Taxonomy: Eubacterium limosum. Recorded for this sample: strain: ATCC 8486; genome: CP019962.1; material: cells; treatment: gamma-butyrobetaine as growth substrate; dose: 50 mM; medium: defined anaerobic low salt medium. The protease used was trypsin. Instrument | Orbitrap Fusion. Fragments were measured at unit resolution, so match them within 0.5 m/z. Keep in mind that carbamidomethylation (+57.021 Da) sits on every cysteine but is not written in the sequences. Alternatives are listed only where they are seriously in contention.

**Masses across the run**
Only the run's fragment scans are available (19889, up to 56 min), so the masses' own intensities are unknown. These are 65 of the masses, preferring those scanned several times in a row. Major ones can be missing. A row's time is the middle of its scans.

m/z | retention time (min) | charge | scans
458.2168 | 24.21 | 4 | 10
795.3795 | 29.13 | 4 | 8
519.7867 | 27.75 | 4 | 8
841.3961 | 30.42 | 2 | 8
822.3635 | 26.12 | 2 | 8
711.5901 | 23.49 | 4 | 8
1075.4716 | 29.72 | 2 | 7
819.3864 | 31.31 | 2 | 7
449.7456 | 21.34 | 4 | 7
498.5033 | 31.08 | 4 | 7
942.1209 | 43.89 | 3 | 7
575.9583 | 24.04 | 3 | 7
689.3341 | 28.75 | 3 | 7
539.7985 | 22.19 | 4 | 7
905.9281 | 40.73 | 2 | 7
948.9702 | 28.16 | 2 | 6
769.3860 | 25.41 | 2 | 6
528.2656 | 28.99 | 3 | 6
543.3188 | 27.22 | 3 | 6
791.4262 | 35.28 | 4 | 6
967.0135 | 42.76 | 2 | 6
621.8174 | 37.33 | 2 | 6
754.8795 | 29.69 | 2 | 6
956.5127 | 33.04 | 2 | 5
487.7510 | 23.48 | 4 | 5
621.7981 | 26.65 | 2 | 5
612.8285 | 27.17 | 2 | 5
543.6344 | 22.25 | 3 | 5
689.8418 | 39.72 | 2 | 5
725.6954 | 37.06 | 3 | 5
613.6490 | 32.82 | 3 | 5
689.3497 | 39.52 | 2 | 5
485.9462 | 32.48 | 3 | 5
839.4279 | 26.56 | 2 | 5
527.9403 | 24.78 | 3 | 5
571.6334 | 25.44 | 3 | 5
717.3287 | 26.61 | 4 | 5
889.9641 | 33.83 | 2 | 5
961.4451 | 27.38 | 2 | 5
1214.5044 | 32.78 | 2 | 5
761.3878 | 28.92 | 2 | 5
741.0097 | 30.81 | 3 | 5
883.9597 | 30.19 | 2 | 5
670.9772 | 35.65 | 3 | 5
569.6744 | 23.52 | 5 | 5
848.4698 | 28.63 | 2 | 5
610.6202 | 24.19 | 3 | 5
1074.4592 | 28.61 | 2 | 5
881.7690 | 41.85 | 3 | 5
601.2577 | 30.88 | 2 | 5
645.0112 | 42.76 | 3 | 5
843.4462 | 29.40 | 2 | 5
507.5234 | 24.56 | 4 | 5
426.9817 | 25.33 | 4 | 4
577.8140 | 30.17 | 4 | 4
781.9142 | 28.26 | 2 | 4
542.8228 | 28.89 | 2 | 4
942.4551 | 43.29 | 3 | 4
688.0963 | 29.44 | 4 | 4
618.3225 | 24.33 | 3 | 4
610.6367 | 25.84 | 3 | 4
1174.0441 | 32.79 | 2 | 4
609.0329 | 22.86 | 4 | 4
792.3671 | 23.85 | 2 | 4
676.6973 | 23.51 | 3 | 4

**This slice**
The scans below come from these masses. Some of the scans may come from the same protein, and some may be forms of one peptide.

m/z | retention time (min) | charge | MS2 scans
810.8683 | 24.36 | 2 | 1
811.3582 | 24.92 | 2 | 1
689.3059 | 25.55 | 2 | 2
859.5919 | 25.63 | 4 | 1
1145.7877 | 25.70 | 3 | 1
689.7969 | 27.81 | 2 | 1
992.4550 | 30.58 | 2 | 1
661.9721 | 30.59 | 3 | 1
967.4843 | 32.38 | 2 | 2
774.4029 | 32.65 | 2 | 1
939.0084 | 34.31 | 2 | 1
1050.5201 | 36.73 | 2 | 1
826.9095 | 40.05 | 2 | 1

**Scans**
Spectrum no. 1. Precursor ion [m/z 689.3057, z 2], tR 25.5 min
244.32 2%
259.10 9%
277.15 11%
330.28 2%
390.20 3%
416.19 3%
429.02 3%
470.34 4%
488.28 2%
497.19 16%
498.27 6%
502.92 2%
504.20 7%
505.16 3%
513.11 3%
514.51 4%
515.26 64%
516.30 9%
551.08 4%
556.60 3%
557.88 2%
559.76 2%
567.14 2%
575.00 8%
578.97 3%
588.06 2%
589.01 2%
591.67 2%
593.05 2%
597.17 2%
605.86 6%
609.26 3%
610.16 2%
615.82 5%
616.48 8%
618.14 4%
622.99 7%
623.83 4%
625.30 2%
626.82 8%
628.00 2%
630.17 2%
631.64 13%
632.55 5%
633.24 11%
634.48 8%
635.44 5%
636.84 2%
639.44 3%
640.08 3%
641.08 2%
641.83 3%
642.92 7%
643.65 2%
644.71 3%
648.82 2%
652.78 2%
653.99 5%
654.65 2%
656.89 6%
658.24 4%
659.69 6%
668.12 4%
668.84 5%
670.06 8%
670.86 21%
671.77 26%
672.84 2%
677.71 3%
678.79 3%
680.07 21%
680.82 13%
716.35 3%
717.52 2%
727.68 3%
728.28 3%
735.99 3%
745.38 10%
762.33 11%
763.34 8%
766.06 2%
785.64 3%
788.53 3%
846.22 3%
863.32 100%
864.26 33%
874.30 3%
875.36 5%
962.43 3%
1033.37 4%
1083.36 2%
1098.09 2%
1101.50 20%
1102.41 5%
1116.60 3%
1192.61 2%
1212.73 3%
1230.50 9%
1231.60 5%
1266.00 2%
What each peak is: 277.15 y2 +EE | 390.20 y3 +I | 504.20 y4 +N | 633.24 y5 +E | 762.33 y6 +E | 863.32 y7 +T | 962.43 y8 +V | 416.19 b4 | 515.26 b5 +V | 745.38 b7 +TE | 874.30 b8 +E | 1101.50 b10 +NI | 1230.50 b11 +E | 259.10 y2-H2O | 497.19 b5-H2O | 728.28 b7-NH3 | 680.07 prec-H2O^2 | 505.16 y4 isotope | 516.30 b5 isotope | 864.26 y7 isotope | 1102.41 b10 isotope | 1231.60 b11 isotope
Candidate sequences: {"NTEAVTEENIEE": "99%"}

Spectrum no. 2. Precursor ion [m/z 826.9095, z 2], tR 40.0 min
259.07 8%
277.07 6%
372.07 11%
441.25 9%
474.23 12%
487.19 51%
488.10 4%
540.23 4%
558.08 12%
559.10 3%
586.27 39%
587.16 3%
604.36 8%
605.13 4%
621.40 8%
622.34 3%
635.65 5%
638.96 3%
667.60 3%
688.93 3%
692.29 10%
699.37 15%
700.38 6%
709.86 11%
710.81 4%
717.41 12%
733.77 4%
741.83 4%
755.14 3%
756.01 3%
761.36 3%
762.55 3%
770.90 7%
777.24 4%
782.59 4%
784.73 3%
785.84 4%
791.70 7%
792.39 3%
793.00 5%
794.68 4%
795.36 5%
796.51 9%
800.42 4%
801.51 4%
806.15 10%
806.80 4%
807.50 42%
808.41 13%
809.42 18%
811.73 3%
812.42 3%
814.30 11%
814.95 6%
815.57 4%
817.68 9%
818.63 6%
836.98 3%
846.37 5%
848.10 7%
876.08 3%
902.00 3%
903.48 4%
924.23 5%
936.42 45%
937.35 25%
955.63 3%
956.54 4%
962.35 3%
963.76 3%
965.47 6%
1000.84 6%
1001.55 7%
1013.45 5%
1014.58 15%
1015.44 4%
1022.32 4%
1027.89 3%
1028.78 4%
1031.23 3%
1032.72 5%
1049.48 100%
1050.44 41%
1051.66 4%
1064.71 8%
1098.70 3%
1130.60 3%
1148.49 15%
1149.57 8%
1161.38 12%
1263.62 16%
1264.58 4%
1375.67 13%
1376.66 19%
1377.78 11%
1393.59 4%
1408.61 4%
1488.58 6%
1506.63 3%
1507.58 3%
What each peak is: 474.23 y4 | 621.40 y5 +F | 692.29 y6 +A | 807.50 y7 +D | 936.42 y8 +E | 1049.48 y9 +L | 1148.49 y10 +V | 1263.62 y11 +D | 1376.66 y12 +L | 277.07 b2 +EM(+15.99) | 717.41 b6 | 846.37 b7 +E | 1393.59 b12 | 1506.63 b13 +L | 1130.60 y10-H2O | 259.07 b2-H2O | 372.07 b3-H2O | 487.19 b4-H2O | 586.27 b5-H2O | 699.37 b6-H2O | 1161.38 b10-H2O | 1375.67 b12-H2O | 1488.58 b13-H2O | 604.36 b5 or y5-NH3 | 817.68 prec-H2O^2 | 488.10 b4-H2O isotope | 587.16 b5-H2O isotope | 622.34 y5 isotope | 700.38 b6-H2O isotope | 808.41 y7 isotope | 937.35 y8 isotope | 1050.44 y9 isotope | 1149.57 y10 isotope | 1264.58 y11 isotope | 1377.78 y12 isotope | 1507.58 b13 isotope
Candidate sequences: {"EM(+15.99)LDVLEDAFDVLK": "99%"}

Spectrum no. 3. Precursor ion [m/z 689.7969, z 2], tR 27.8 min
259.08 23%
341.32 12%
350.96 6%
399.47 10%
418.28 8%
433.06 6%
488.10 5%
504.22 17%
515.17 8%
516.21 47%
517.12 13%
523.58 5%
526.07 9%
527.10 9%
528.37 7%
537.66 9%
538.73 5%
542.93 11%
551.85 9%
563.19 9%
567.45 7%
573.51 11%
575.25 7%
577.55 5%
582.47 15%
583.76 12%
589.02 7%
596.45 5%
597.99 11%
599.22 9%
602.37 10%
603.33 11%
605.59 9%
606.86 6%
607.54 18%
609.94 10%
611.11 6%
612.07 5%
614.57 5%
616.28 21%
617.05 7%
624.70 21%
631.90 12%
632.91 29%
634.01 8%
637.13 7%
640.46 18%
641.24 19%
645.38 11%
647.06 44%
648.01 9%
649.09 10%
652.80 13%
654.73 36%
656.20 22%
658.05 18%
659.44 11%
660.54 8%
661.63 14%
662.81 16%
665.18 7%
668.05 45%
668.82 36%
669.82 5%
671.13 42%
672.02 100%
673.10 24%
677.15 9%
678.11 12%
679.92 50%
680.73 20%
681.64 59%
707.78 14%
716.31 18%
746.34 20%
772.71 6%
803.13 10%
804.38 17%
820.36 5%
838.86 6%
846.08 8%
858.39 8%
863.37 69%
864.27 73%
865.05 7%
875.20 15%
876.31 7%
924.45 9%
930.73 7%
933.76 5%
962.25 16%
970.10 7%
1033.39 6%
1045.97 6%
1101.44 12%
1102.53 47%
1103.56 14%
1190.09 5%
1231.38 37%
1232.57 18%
What each peak is: 504.22 y4 | 863.37 y7 +TEE | 1033.39 y9 +AV | 516.21 b5 | 746.34 b7 +TE | 1102.53 b10 +ENI | 1231.38 b11 +E | 259.08 y2-H2O | 616.28 y5-NH3 | 858.39 b8-NH3 | 681.64 prec-NH3^2 | 517.12 b5 isotope | 1103.56 b10 isotope | 1232.57 b11 isotope
Candidate sequences: {"N(+0.98)TEAVTEENIEE": "85%"}

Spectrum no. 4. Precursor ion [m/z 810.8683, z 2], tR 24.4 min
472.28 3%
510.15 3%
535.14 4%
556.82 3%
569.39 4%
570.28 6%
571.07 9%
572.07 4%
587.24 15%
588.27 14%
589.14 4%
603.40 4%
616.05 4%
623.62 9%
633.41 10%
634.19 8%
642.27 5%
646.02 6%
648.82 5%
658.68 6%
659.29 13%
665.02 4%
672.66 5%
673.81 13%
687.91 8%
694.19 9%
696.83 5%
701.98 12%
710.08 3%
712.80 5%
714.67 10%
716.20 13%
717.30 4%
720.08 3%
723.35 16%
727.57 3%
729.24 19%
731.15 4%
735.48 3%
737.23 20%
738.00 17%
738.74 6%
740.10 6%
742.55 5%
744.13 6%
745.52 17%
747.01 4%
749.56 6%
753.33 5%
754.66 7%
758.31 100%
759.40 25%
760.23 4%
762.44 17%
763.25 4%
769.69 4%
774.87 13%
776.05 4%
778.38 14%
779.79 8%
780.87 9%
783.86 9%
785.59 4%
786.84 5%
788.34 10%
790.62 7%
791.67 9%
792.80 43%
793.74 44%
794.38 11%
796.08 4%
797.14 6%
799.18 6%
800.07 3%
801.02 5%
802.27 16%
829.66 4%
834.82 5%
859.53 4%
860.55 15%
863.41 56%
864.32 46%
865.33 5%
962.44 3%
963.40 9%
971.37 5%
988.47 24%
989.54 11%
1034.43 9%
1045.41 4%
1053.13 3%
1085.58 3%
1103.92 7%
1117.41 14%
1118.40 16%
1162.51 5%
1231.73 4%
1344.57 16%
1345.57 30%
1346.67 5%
Relative to scan 1, the neutral mass is about 243.13 Da heavier. Recurring here: scan 1's y5, y6, y7 and y8. Shifted by that mass: that scan's b4 to 659.29 (b6 here), b5 to 758.31 (b7 here), b7 to 988.47 (b9 here), b8 to 1117.41 (b10 here), b10 to 1344.57 (b12 here).
What each peak is: 633.41 y5 | 762.44 y6 +E | 863.41 y7 +T | 962.44 y8 +V | 1162.51 y10 +EA | 659.29 b6 | 758.31 b7 +V | 859.53 b8 +T | 988.47 b9 +E | 1117.41 b10 +E | 1344.57 b12 +NI | 570.28 b5-H2O | 571.07 b5-NH3 | 642.27 b6-NH3 | 971.37 b9-NH3 | 572.07 b5-NH3 isotope | 759.40 b7 isotope | 763.25 y6 isotope | 989.54 b9 isotope
Candidate sequences: {"DKNTEAVTEENIEE": "99%"}

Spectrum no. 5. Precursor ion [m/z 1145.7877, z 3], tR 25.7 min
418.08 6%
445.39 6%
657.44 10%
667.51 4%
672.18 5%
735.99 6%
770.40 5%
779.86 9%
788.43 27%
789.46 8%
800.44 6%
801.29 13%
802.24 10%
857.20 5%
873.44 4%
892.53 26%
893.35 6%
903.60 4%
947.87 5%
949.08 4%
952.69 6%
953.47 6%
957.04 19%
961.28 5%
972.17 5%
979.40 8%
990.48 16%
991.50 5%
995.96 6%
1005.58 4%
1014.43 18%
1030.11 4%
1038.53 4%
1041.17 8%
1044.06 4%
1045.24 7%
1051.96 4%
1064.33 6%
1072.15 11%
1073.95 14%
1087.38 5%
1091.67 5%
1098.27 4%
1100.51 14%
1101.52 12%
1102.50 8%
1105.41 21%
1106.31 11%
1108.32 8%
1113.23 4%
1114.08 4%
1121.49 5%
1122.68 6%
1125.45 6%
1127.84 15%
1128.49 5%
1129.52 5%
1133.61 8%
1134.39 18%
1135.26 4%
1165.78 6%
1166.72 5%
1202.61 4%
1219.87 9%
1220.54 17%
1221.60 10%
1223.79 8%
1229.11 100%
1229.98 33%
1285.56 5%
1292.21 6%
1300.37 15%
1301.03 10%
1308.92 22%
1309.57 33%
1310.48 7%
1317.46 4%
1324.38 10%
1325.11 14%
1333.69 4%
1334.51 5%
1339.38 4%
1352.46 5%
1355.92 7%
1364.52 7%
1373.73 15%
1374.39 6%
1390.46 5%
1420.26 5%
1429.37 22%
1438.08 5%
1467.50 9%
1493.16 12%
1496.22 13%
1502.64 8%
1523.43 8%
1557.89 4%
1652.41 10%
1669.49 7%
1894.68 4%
What each peak is: 445.39 y4 | 657.44 y6 +PD | 788.43 y7 +M | 903.60 y8 +D | 990.48 y9 +S | 1105.41 y10 +D | 1220.54 y11 +D | 1333.69 y12 +I | 735.99 y13^2 +H | 892.53 y16^2 +PES | 957.04 y17^2 +E | 1014.43 y18^2 +D | 1072.15 y19^2 +D | 1100.51 y20^2 +G | 1229.11 y22^2 +PC | 1308.92 y23^2 +C | 1373.73 y24^2 +E | 1073.95 y28^3 | 979.40 b8 | 1523.43 b13 | 1652.41 b14 +E | 1051.96 b18^2 | 1108.32 b19^2 +I | 1324.38 b23^2 | 1496.22 b26^2 +MPD | 1202.61 y11-H2O | 1493.16 y26-H2O^2 | 672.18 b6-H2O | 801.29 b7-H2O | 961.28 b8-H2O | 789.46 y7 isotope | 991.50 y9 isotope | 1106.31 y10 isotope | 1221.60 y11 isotope
Candidate sequences: {"ESSEEQECPCGDDEPESHIDDSDMPDGLKK": "99%"}

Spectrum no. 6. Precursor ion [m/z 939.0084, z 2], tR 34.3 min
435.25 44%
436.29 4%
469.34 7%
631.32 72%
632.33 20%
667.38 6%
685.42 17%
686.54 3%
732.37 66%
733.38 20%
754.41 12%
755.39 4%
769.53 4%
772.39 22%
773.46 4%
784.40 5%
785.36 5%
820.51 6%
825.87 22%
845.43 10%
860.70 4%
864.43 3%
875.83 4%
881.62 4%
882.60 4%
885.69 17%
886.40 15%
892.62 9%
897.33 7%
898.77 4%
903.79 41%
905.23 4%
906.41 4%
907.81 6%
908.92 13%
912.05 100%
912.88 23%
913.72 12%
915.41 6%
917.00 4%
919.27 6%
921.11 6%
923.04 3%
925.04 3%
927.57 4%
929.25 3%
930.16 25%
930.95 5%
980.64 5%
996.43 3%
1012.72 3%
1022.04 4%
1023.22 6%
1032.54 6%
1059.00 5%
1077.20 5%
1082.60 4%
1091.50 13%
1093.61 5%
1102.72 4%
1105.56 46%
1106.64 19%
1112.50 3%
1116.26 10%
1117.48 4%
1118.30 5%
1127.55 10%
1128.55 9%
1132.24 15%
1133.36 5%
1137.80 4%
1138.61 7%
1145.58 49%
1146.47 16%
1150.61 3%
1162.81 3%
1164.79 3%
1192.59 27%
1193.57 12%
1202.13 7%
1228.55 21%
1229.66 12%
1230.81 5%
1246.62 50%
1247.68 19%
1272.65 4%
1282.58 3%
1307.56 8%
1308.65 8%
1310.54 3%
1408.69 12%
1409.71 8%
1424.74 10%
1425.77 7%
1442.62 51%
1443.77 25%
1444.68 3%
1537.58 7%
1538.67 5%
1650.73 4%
What each peak is: 435.25 y3 +PYR | 631.32 y5 +PV | 732.37 y6 +T | 845.43 y7 +L | 1105.56 y9 +PY | 1192.59 y10 +S | 1307.56 y11 +D | 1408.69 y12 +T | 1650.73 y14 +IE | 825.87 y14^2 | 469.34 b4 | 685.42 b6 +TD | 772.39 b7 +S | 1032.54 b9 +PY | 1145.58 b10 +L | 1246.62 b11 +T | 1442.62 b13 +PV | 667.38 b6-H2O | 754.41 b7-H2O | 1127.55 b10-H2O | 1228.55 b11-H2O | 1424.74 b13-H2O | 930.16 prec-H2O^2 | 436.29 y3 isotope | 632.33 y5 isotope | 686.54 b6 isotope | 733.38 y6 isotope | 773.46 b7 isotope | 1106.64 y9 isotope | 1128.55 b10-H2O isotope | 1146.47 b10 isotope | 1193.57 y10 isotope | 1229.66 b11-H2O isotope | 1247.68 b11 isotope | 1308.65 y11 isotope | 1409.71 y12 isotope | 1425.77 b13-H2O isotope | 1443.77 b13 isotope
Candidate sequences: {"LLIETDSPYLTPVPYR": "99%"}

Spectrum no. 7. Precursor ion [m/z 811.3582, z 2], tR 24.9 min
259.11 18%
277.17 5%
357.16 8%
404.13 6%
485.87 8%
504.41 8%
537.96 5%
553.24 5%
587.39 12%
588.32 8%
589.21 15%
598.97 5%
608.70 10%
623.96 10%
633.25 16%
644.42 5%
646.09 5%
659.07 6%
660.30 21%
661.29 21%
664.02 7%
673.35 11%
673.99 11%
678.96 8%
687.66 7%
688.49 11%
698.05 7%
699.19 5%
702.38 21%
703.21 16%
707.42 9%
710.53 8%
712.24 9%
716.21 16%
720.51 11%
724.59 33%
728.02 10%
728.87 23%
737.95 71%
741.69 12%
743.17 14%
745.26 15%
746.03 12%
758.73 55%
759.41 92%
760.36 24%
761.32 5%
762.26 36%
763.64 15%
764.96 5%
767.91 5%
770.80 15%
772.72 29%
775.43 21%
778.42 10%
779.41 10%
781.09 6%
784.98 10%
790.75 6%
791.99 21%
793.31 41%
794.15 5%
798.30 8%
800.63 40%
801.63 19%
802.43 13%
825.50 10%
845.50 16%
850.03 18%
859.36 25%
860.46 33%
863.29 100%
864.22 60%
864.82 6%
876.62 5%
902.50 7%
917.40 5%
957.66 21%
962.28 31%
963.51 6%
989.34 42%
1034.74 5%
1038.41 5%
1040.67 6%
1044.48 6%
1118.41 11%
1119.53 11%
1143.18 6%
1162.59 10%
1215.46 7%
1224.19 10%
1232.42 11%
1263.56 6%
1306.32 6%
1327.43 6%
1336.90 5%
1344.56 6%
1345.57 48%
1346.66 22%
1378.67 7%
Compared with scan 4, this peptide measures about 0.98 Da heavier. Shared peaks include scan 4's y5, y6, y7, y8 and y10.
What each peak is: 277.17 y2 +EE | 504.41 y4 +NI | 633.25 y5 +E | 762.26 y6 +E | 863.29 y7 +T | 962.28 y8 +V | 1162.59 y10 +EA | 1263.56 y11 +T | 1378.67 y12 +N(+0.98) | 589.21 b5 | 660.30 b6 +A | 759.41 b7 +V | 860.46 b8 +T | 989.34 b9 +E | 1118.41 b10 +E | 1232.42 b11 +N | 1345.57 b12 +I | 737.95 b13^2 +E | 259.11 y2-H2O | 1215.46 b11-NH3 | 1327.43 b12-H2O | 760.36 b7 isotope | 864.22 y7 isotope | 1346.66 b12 isotope
Candidate sequences: {"DKN(+0.98)TEAVTEENIEE": "95%"}

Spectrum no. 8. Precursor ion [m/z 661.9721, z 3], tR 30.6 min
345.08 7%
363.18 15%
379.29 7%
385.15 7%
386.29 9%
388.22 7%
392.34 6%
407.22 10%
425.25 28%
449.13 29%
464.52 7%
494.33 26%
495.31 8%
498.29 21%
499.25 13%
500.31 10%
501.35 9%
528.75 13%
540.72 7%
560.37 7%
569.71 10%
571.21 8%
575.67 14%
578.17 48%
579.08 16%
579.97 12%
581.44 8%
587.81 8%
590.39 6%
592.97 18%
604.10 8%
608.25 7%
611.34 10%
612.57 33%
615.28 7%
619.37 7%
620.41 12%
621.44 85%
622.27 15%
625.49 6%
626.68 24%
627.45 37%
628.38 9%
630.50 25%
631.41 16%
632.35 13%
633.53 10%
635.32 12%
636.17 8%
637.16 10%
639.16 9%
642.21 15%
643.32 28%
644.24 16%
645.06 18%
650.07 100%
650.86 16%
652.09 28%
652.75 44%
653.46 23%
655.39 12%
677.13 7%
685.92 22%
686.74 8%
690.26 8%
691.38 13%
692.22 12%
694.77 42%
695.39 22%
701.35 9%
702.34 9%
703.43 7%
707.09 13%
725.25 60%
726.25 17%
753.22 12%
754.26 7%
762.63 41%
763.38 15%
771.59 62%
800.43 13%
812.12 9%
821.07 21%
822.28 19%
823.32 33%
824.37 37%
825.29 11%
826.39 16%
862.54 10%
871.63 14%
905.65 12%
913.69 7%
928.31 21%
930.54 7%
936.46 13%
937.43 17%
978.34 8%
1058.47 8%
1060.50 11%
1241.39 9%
What each peak is: 449.13 y3 +NCR | 578.17 y4 +E | 725.25 y5 +F | 826.39 y6 +T | 528.75 y8^2 +ET | 592.97 y9^2 +Q | 642.21 y10^2 +V | 771.59 y12^2 +EE | 821.07 y13^2 +V | 871.63 y14^2 +T | 701.35 b6 | 800.43 b7 +V | 630.50 b11^2 | 905.65 b15^2 | 425.25 b4-H2O | 621.44 b11-H2O^2 | 694.77 b12-H2O^2 | 928.31 b8 or y15^2 | 579.08 y4 isotope | 726.25 y5 isotope
Candidate sequences: {"EITVEEVQETTFENCR": "99%"}

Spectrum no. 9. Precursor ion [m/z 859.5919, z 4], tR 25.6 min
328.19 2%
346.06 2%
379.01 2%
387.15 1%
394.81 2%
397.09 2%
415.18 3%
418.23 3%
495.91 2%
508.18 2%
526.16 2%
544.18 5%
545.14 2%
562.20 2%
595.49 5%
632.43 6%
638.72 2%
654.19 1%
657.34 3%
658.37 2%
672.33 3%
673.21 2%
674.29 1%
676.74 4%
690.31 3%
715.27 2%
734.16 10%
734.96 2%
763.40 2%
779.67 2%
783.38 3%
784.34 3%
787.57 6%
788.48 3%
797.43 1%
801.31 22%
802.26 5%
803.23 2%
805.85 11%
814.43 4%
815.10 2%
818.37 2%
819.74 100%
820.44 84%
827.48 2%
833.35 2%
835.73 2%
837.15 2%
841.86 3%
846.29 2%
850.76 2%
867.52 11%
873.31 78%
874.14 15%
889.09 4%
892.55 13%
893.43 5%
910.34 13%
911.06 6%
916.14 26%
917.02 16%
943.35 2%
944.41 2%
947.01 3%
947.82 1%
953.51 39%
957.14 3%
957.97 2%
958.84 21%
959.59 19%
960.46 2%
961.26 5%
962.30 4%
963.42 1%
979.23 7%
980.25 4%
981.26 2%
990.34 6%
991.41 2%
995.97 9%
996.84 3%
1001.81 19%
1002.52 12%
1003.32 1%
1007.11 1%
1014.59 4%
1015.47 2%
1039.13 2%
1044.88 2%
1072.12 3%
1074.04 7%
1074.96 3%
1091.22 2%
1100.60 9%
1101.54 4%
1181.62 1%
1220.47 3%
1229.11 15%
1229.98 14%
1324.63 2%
Same neutral mass as scan 5, at another charge and at about the same time. The peaks in common include that scan's y9, y11, y16^2, y17^2, y18^2, y19^2, y20^2 and y22^2.
What each peak is: 657.34 y6 | 990.34 y9 +SDM | 1220.47 y11 +DD | 892.55 y16^2 | 957.14 y17^2 +E | 1014.59 y18^2 +D | 1072.12 y19^2 +D | 1100.60 y20^2 +G | 734.16 y20^3 | 1229.11 y22^2 +PC | 819.74 y22^3 | 873.31 y23^3 +C | 916.14 y24^3 +E | 958.84 y25^3 +Q | 1001.81 y26^3 +E | 690.31 b6 | 979.23 b8 +EC | 1324.63 b23^2 | 801.31 b7-H2O | 961.26 b8-H2O | 980.25 b8 isotope | 991.41 y9 isotope
Candidate sequences: {"ESSEEQECPCGDDEPESHIDDSDMPDGLKK": "99%"}

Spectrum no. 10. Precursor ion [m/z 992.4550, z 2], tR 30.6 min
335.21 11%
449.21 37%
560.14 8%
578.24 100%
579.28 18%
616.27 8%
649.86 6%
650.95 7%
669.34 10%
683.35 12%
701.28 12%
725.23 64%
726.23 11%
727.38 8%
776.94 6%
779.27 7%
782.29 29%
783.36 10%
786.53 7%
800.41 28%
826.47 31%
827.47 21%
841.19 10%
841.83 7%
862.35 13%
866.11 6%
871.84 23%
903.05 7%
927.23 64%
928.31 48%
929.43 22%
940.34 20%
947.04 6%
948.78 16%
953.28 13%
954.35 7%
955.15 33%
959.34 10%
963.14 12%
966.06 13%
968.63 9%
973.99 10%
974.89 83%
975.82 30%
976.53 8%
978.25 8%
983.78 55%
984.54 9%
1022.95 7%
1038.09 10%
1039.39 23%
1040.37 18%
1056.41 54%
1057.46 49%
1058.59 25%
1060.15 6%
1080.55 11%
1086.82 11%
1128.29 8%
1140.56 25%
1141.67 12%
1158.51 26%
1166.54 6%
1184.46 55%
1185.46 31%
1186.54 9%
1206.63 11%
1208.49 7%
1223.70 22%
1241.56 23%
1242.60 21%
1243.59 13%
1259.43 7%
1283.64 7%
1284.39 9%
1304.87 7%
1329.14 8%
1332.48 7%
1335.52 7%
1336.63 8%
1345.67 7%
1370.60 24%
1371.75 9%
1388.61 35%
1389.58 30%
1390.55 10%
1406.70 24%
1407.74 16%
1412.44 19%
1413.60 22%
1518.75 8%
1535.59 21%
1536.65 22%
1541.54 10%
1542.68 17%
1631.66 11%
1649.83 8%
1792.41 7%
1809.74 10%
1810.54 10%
Same neutral mass as scan 8, at another charge and at about the same time. The peaks in common include that scan's b6, b7, y3, y4, y5 and y6.
What each peak is: 335.21 y2 +CR | 449.21 y3 +N | 578.24 y4 +E | 725.23 y5 +F | 826.47 y6 +T | 927.23 y7 +T | 1056.41 y8 +E | 1184.46 y9 +Q | 1283.64 y10 +V | 1412.44 y11 +E | 1541.54 y12 +E | 701.28 b6 | 800.41 b7 +V | 1158.51 b10 +QET | 1259.43 b11 +T | 1406.70 b12 +F | 1535.59 b13 +E | 1649.83 b14 +N | 1809.74 b15 +C | 560.14 y4-H2O | 1166.54 y9-H2O | 683.35 b6-H2O | 782.29 b7-H2O | 1140.56 b10-H2O | 1241.56 b11-H2O | 1388.61 b12-H2O | 1518.75 b13-NH3 | 1631.66 b14-H2O | 1039.39 y8-NH3 or b9-H2O | 983.78 prec-H2O^2 | 579.28 y4 isotope | 726.23 y5 isotope | 783.36 b7-H2O isotope | 827.47 y6 isotope | 928.31 y7 isotope | 1141.67 b10-H2O isotope | 1185.46 y9 isotope | 1242.60 b11-H2O isotope | 1389.58 b12-H2O isotope | 1407.74 b12 isotope | 1536.65 b13 isotope
Candidate sequences: {"EITVEEVQETTFENCR": "99%"}

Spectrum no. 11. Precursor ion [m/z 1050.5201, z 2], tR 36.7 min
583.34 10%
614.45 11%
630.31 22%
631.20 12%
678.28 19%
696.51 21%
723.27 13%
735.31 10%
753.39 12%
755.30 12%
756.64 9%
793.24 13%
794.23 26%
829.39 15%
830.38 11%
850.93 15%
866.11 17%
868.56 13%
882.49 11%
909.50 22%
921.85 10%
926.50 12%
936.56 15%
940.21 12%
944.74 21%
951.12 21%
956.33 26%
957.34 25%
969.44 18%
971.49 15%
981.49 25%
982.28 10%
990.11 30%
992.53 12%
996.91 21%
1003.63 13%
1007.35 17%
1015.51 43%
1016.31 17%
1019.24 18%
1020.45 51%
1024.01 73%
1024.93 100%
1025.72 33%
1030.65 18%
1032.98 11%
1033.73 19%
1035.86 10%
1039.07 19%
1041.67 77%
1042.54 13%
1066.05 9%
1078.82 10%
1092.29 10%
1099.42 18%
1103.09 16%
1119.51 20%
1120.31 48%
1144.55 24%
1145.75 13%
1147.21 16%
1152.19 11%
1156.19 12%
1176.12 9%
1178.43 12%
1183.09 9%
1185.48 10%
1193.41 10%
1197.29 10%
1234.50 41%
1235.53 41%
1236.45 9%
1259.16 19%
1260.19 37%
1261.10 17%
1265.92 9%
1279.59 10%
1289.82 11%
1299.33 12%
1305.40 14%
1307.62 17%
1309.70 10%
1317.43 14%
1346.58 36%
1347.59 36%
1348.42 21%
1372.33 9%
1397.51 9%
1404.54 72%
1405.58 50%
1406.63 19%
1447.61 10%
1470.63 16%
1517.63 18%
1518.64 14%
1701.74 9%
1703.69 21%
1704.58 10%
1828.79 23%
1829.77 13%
What each peak is: 630.31 y6 | 793.24 y7 +Y | 956.33 y8 +Y | 1119.51 y9 +Y | 1234.50 y10 +D | 1347.59 y11 +L | 1404.54 y12 +G | 1517.63 y13 +I | 1703.69 y15 +GE | 583.34 b6 | 696.51 b7 +I | 753.39 b8 +G | 981.49 b10 +LD | 1144.55 b11 +Y | 1307.62 b12 +Y | 1470.63 b13 +Y | 1828.79 b17 | 678.28 b7-H2O | 735.31 b8-H2O | 1041.67 prec-H2O^2 | 1348.42 y11 isotope | 1405.58 y12 isotope | 1518.64 y13 isotope | 1704.58 y15 isotope | 1829.77 b17 isotope
Candidate sequences: {"VLAIGEIGLDYYYDDGAPR": "99%"}

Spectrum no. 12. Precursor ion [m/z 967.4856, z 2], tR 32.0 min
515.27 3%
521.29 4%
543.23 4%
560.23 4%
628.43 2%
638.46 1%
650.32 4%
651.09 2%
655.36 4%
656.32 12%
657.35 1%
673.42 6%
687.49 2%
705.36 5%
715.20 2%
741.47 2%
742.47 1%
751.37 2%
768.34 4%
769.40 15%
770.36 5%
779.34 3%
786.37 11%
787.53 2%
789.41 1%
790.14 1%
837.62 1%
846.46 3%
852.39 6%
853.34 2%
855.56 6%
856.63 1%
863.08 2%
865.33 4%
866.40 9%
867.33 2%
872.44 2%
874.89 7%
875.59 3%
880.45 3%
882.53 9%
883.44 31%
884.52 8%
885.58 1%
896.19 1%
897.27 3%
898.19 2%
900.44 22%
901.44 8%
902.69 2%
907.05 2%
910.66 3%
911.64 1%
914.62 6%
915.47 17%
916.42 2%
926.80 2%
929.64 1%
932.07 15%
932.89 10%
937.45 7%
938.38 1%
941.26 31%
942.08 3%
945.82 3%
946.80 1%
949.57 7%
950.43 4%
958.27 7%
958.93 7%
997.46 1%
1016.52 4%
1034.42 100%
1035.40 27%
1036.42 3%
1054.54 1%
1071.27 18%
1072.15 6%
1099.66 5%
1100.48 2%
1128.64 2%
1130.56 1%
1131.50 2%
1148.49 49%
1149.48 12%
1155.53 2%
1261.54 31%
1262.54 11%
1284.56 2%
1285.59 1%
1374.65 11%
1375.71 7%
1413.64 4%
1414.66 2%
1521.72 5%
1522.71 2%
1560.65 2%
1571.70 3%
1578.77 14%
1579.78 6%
What each peak is: 521.29 y5 | 650.32 y6 +E | 779.34 y7 +E | 880.45 y8 +T | 937.45 y9 +G | 1034.42 y10 +P | 1148.49 y11 +N | 1261.54 y12 +L | 1374.65 y13 +I | 1521.72 y14 +F | 1578.77 y15 +G | 846.46 y16^2 +I | 874.89 y17^2 +G | 560.23 b6 | 673.42 b7 +I | 786.37 b8 +L | 900.44 b9 +N | 1054.54 b11 +PG | 1155.53 b12 +T | 1413.64 b14 +EE | 1571.70 b16 +GT | 543.23 b6-NH3 | 655.36 b7-H2O | 656.32 b7-NH3 | 768.34 b8-H2O | 769.40 b8-NH3 | 882.53 b9-H2O | 883.44 b9-NH3 | 866.40 y17-H2O^2 or y17-NH3^2 | 657.35 b7-NH3 isotope | 770.36 b8-NH3 isotope | 787.53 b8 isotope | 884.52 b9-NH3 isotope | 901.44 b9 isotope | 938.38 y9 isotope | 1035.40 y10 isotope | 1149.48 y11 isotope | 1262.54 y12 isotope | 1375.71 y13 isotope | 1414.66 b14 isotope | 1522.71 y14 isotope | 1579.78 y15 isotope
Candidate sequences: {"NAGIGFILNPGTEEGTSTR": "99%"}

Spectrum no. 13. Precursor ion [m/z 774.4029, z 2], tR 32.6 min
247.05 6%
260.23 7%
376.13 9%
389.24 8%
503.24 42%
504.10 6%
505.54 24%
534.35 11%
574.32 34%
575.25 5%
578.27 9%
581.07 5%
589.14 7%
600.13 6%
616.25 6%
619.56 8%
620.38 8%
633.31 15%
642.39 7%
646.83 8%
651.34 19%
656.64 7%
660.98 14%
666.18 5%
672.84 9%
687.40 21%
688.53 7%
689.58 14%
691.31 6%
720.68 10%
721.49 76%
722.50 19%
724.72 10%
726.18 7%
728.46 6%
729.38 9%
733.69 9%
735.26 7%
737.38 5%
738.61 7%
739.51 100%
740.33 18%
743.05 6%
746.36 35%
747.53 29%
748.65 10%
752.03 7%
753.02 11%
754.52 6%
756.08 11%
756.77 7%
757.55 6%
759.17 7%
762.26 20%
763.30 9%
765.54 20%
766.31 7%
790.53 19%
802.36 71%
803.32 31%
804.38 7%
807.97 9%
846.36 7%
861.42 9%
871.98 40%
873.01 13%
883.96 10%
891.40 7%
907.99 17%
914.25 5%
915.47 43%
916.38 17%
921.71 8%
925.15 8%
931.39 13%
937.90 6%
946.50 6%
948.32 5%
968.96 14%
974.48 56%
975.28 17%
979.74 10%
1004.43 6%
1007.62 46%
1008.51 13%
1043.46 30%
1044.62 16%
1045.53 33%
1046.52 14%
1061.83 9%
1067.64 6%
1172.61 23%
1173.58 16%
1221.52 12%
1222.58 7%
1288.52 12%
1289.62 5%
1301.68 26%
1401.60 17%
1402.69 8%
What each peak is: 260.23 y2 +LK | 389.24 y3 +E | 503.24 y4 +N | 574.32 y5 +A | 687.40 y6 +L | 802.36 y7 +D | 915.47 y8 +I | 1043.46 y9 +Q | 1172.61 y10 +E | 1301.68 y11 +E | 651.34 y11^2 | 247.05 b2 +VF | 376.13 b3 +E | 633.31 b5 +EQ | 746.36 b6 +I | 861.42 b7 +D | 974.48 b8 +L | 1045.53 b9 +A | 1288.52 b11 +NE | 1401.60 b12 +L | 616.25 b5-NH3 | 728.46 b6-H2O | 729.38 b6-NH3 | 946.50 a8 | 765.54 prec-H2O^2 | 504.10 y4 isotope | 575.25 y5 isotope | 688.53 y6 isotope | 803.32 y7 isotope | 916.38 y8 isotope | 1044.62 y9 isotope | 1046.52 b9 isotope | 1173.58 y10 isotope | 1289.62 b11 isotope | 1402.69 b12 isotope
Candidate sequences: {"VFEEQIDLANELK": "99%"}

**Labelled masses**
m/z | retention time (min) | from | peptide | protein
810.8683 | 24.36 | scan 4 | DKNTEAVTEENIEE | Uncharacterized protein (A0AAC9QTN0)
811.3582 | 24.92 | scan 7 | DKN(+0.98)TEAVTEENIEE | Uncharacterized protein (A0AAC9QTN0)
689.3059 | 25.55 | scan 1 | NTEAVTEENIEE | Uncharacterized protein (A0AAC9QTN0)
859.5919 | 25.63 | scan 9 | ESSEEQECPCGDDEPESHIDDSDMPDGLKK | Uncharacterized protein (A0AAC9QTN0)
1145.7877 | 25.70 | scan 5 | ESSEEQECPCGDDEPESHIDDSDMPDGLKK | Uncharacterized protein (A0AAC9QTN0)
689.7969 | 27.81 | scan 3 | N(+0.98)TEAVTEENIEE | Uncharacterized protein (A0AAC9QTN0)
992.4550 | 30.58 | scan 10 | EITVEEVQETTFENCR | Hydrolase TatD (A0AAC9QS41)
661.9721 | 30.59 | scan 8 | EITVEEVQETTFENCR | Hydrolase TatD (A0AAC9QS41)
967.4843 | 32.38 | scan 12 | NAGIGFILNPGTEEGTSTR | Hydrolase TatD (A0AAC9QS41)
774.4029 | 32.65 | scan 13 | VFEEQIDLANELK | Hydrolase TatD (A0AAC9QS41)
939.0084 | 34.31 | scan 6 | LLIETDSPYLTPVPYR | Hydrolase TatD (A0AAC9QS41)
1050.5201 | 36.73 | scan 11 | VLAIGEIGLDYYYDDGAPR | Hydrolase TatD (A0AAC9QS41)
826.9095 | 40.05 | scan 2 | EM(+15.99)LDVLEDAFDVLK | Uncharacterized protein (A0AAC9QTN0)

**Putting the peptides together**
- Scans 1, 2, 3, 4, 5, 7 and 9: 4 peptides of Uncharacterized protein (B2M23_07320, A0AAC9QTN0). These scans cover residues 68-97, 111-124 and 175-188 of its 188 residues.
- Scans 6, 8, 10, 11, 12 and 13: 5 peptides of Hydrolase TatD (B2M23_03875, A0AAC9QS41). These scans cover residues 27-45, 88-106, 112-124, 200-215 and 236-251 of its 256 residues.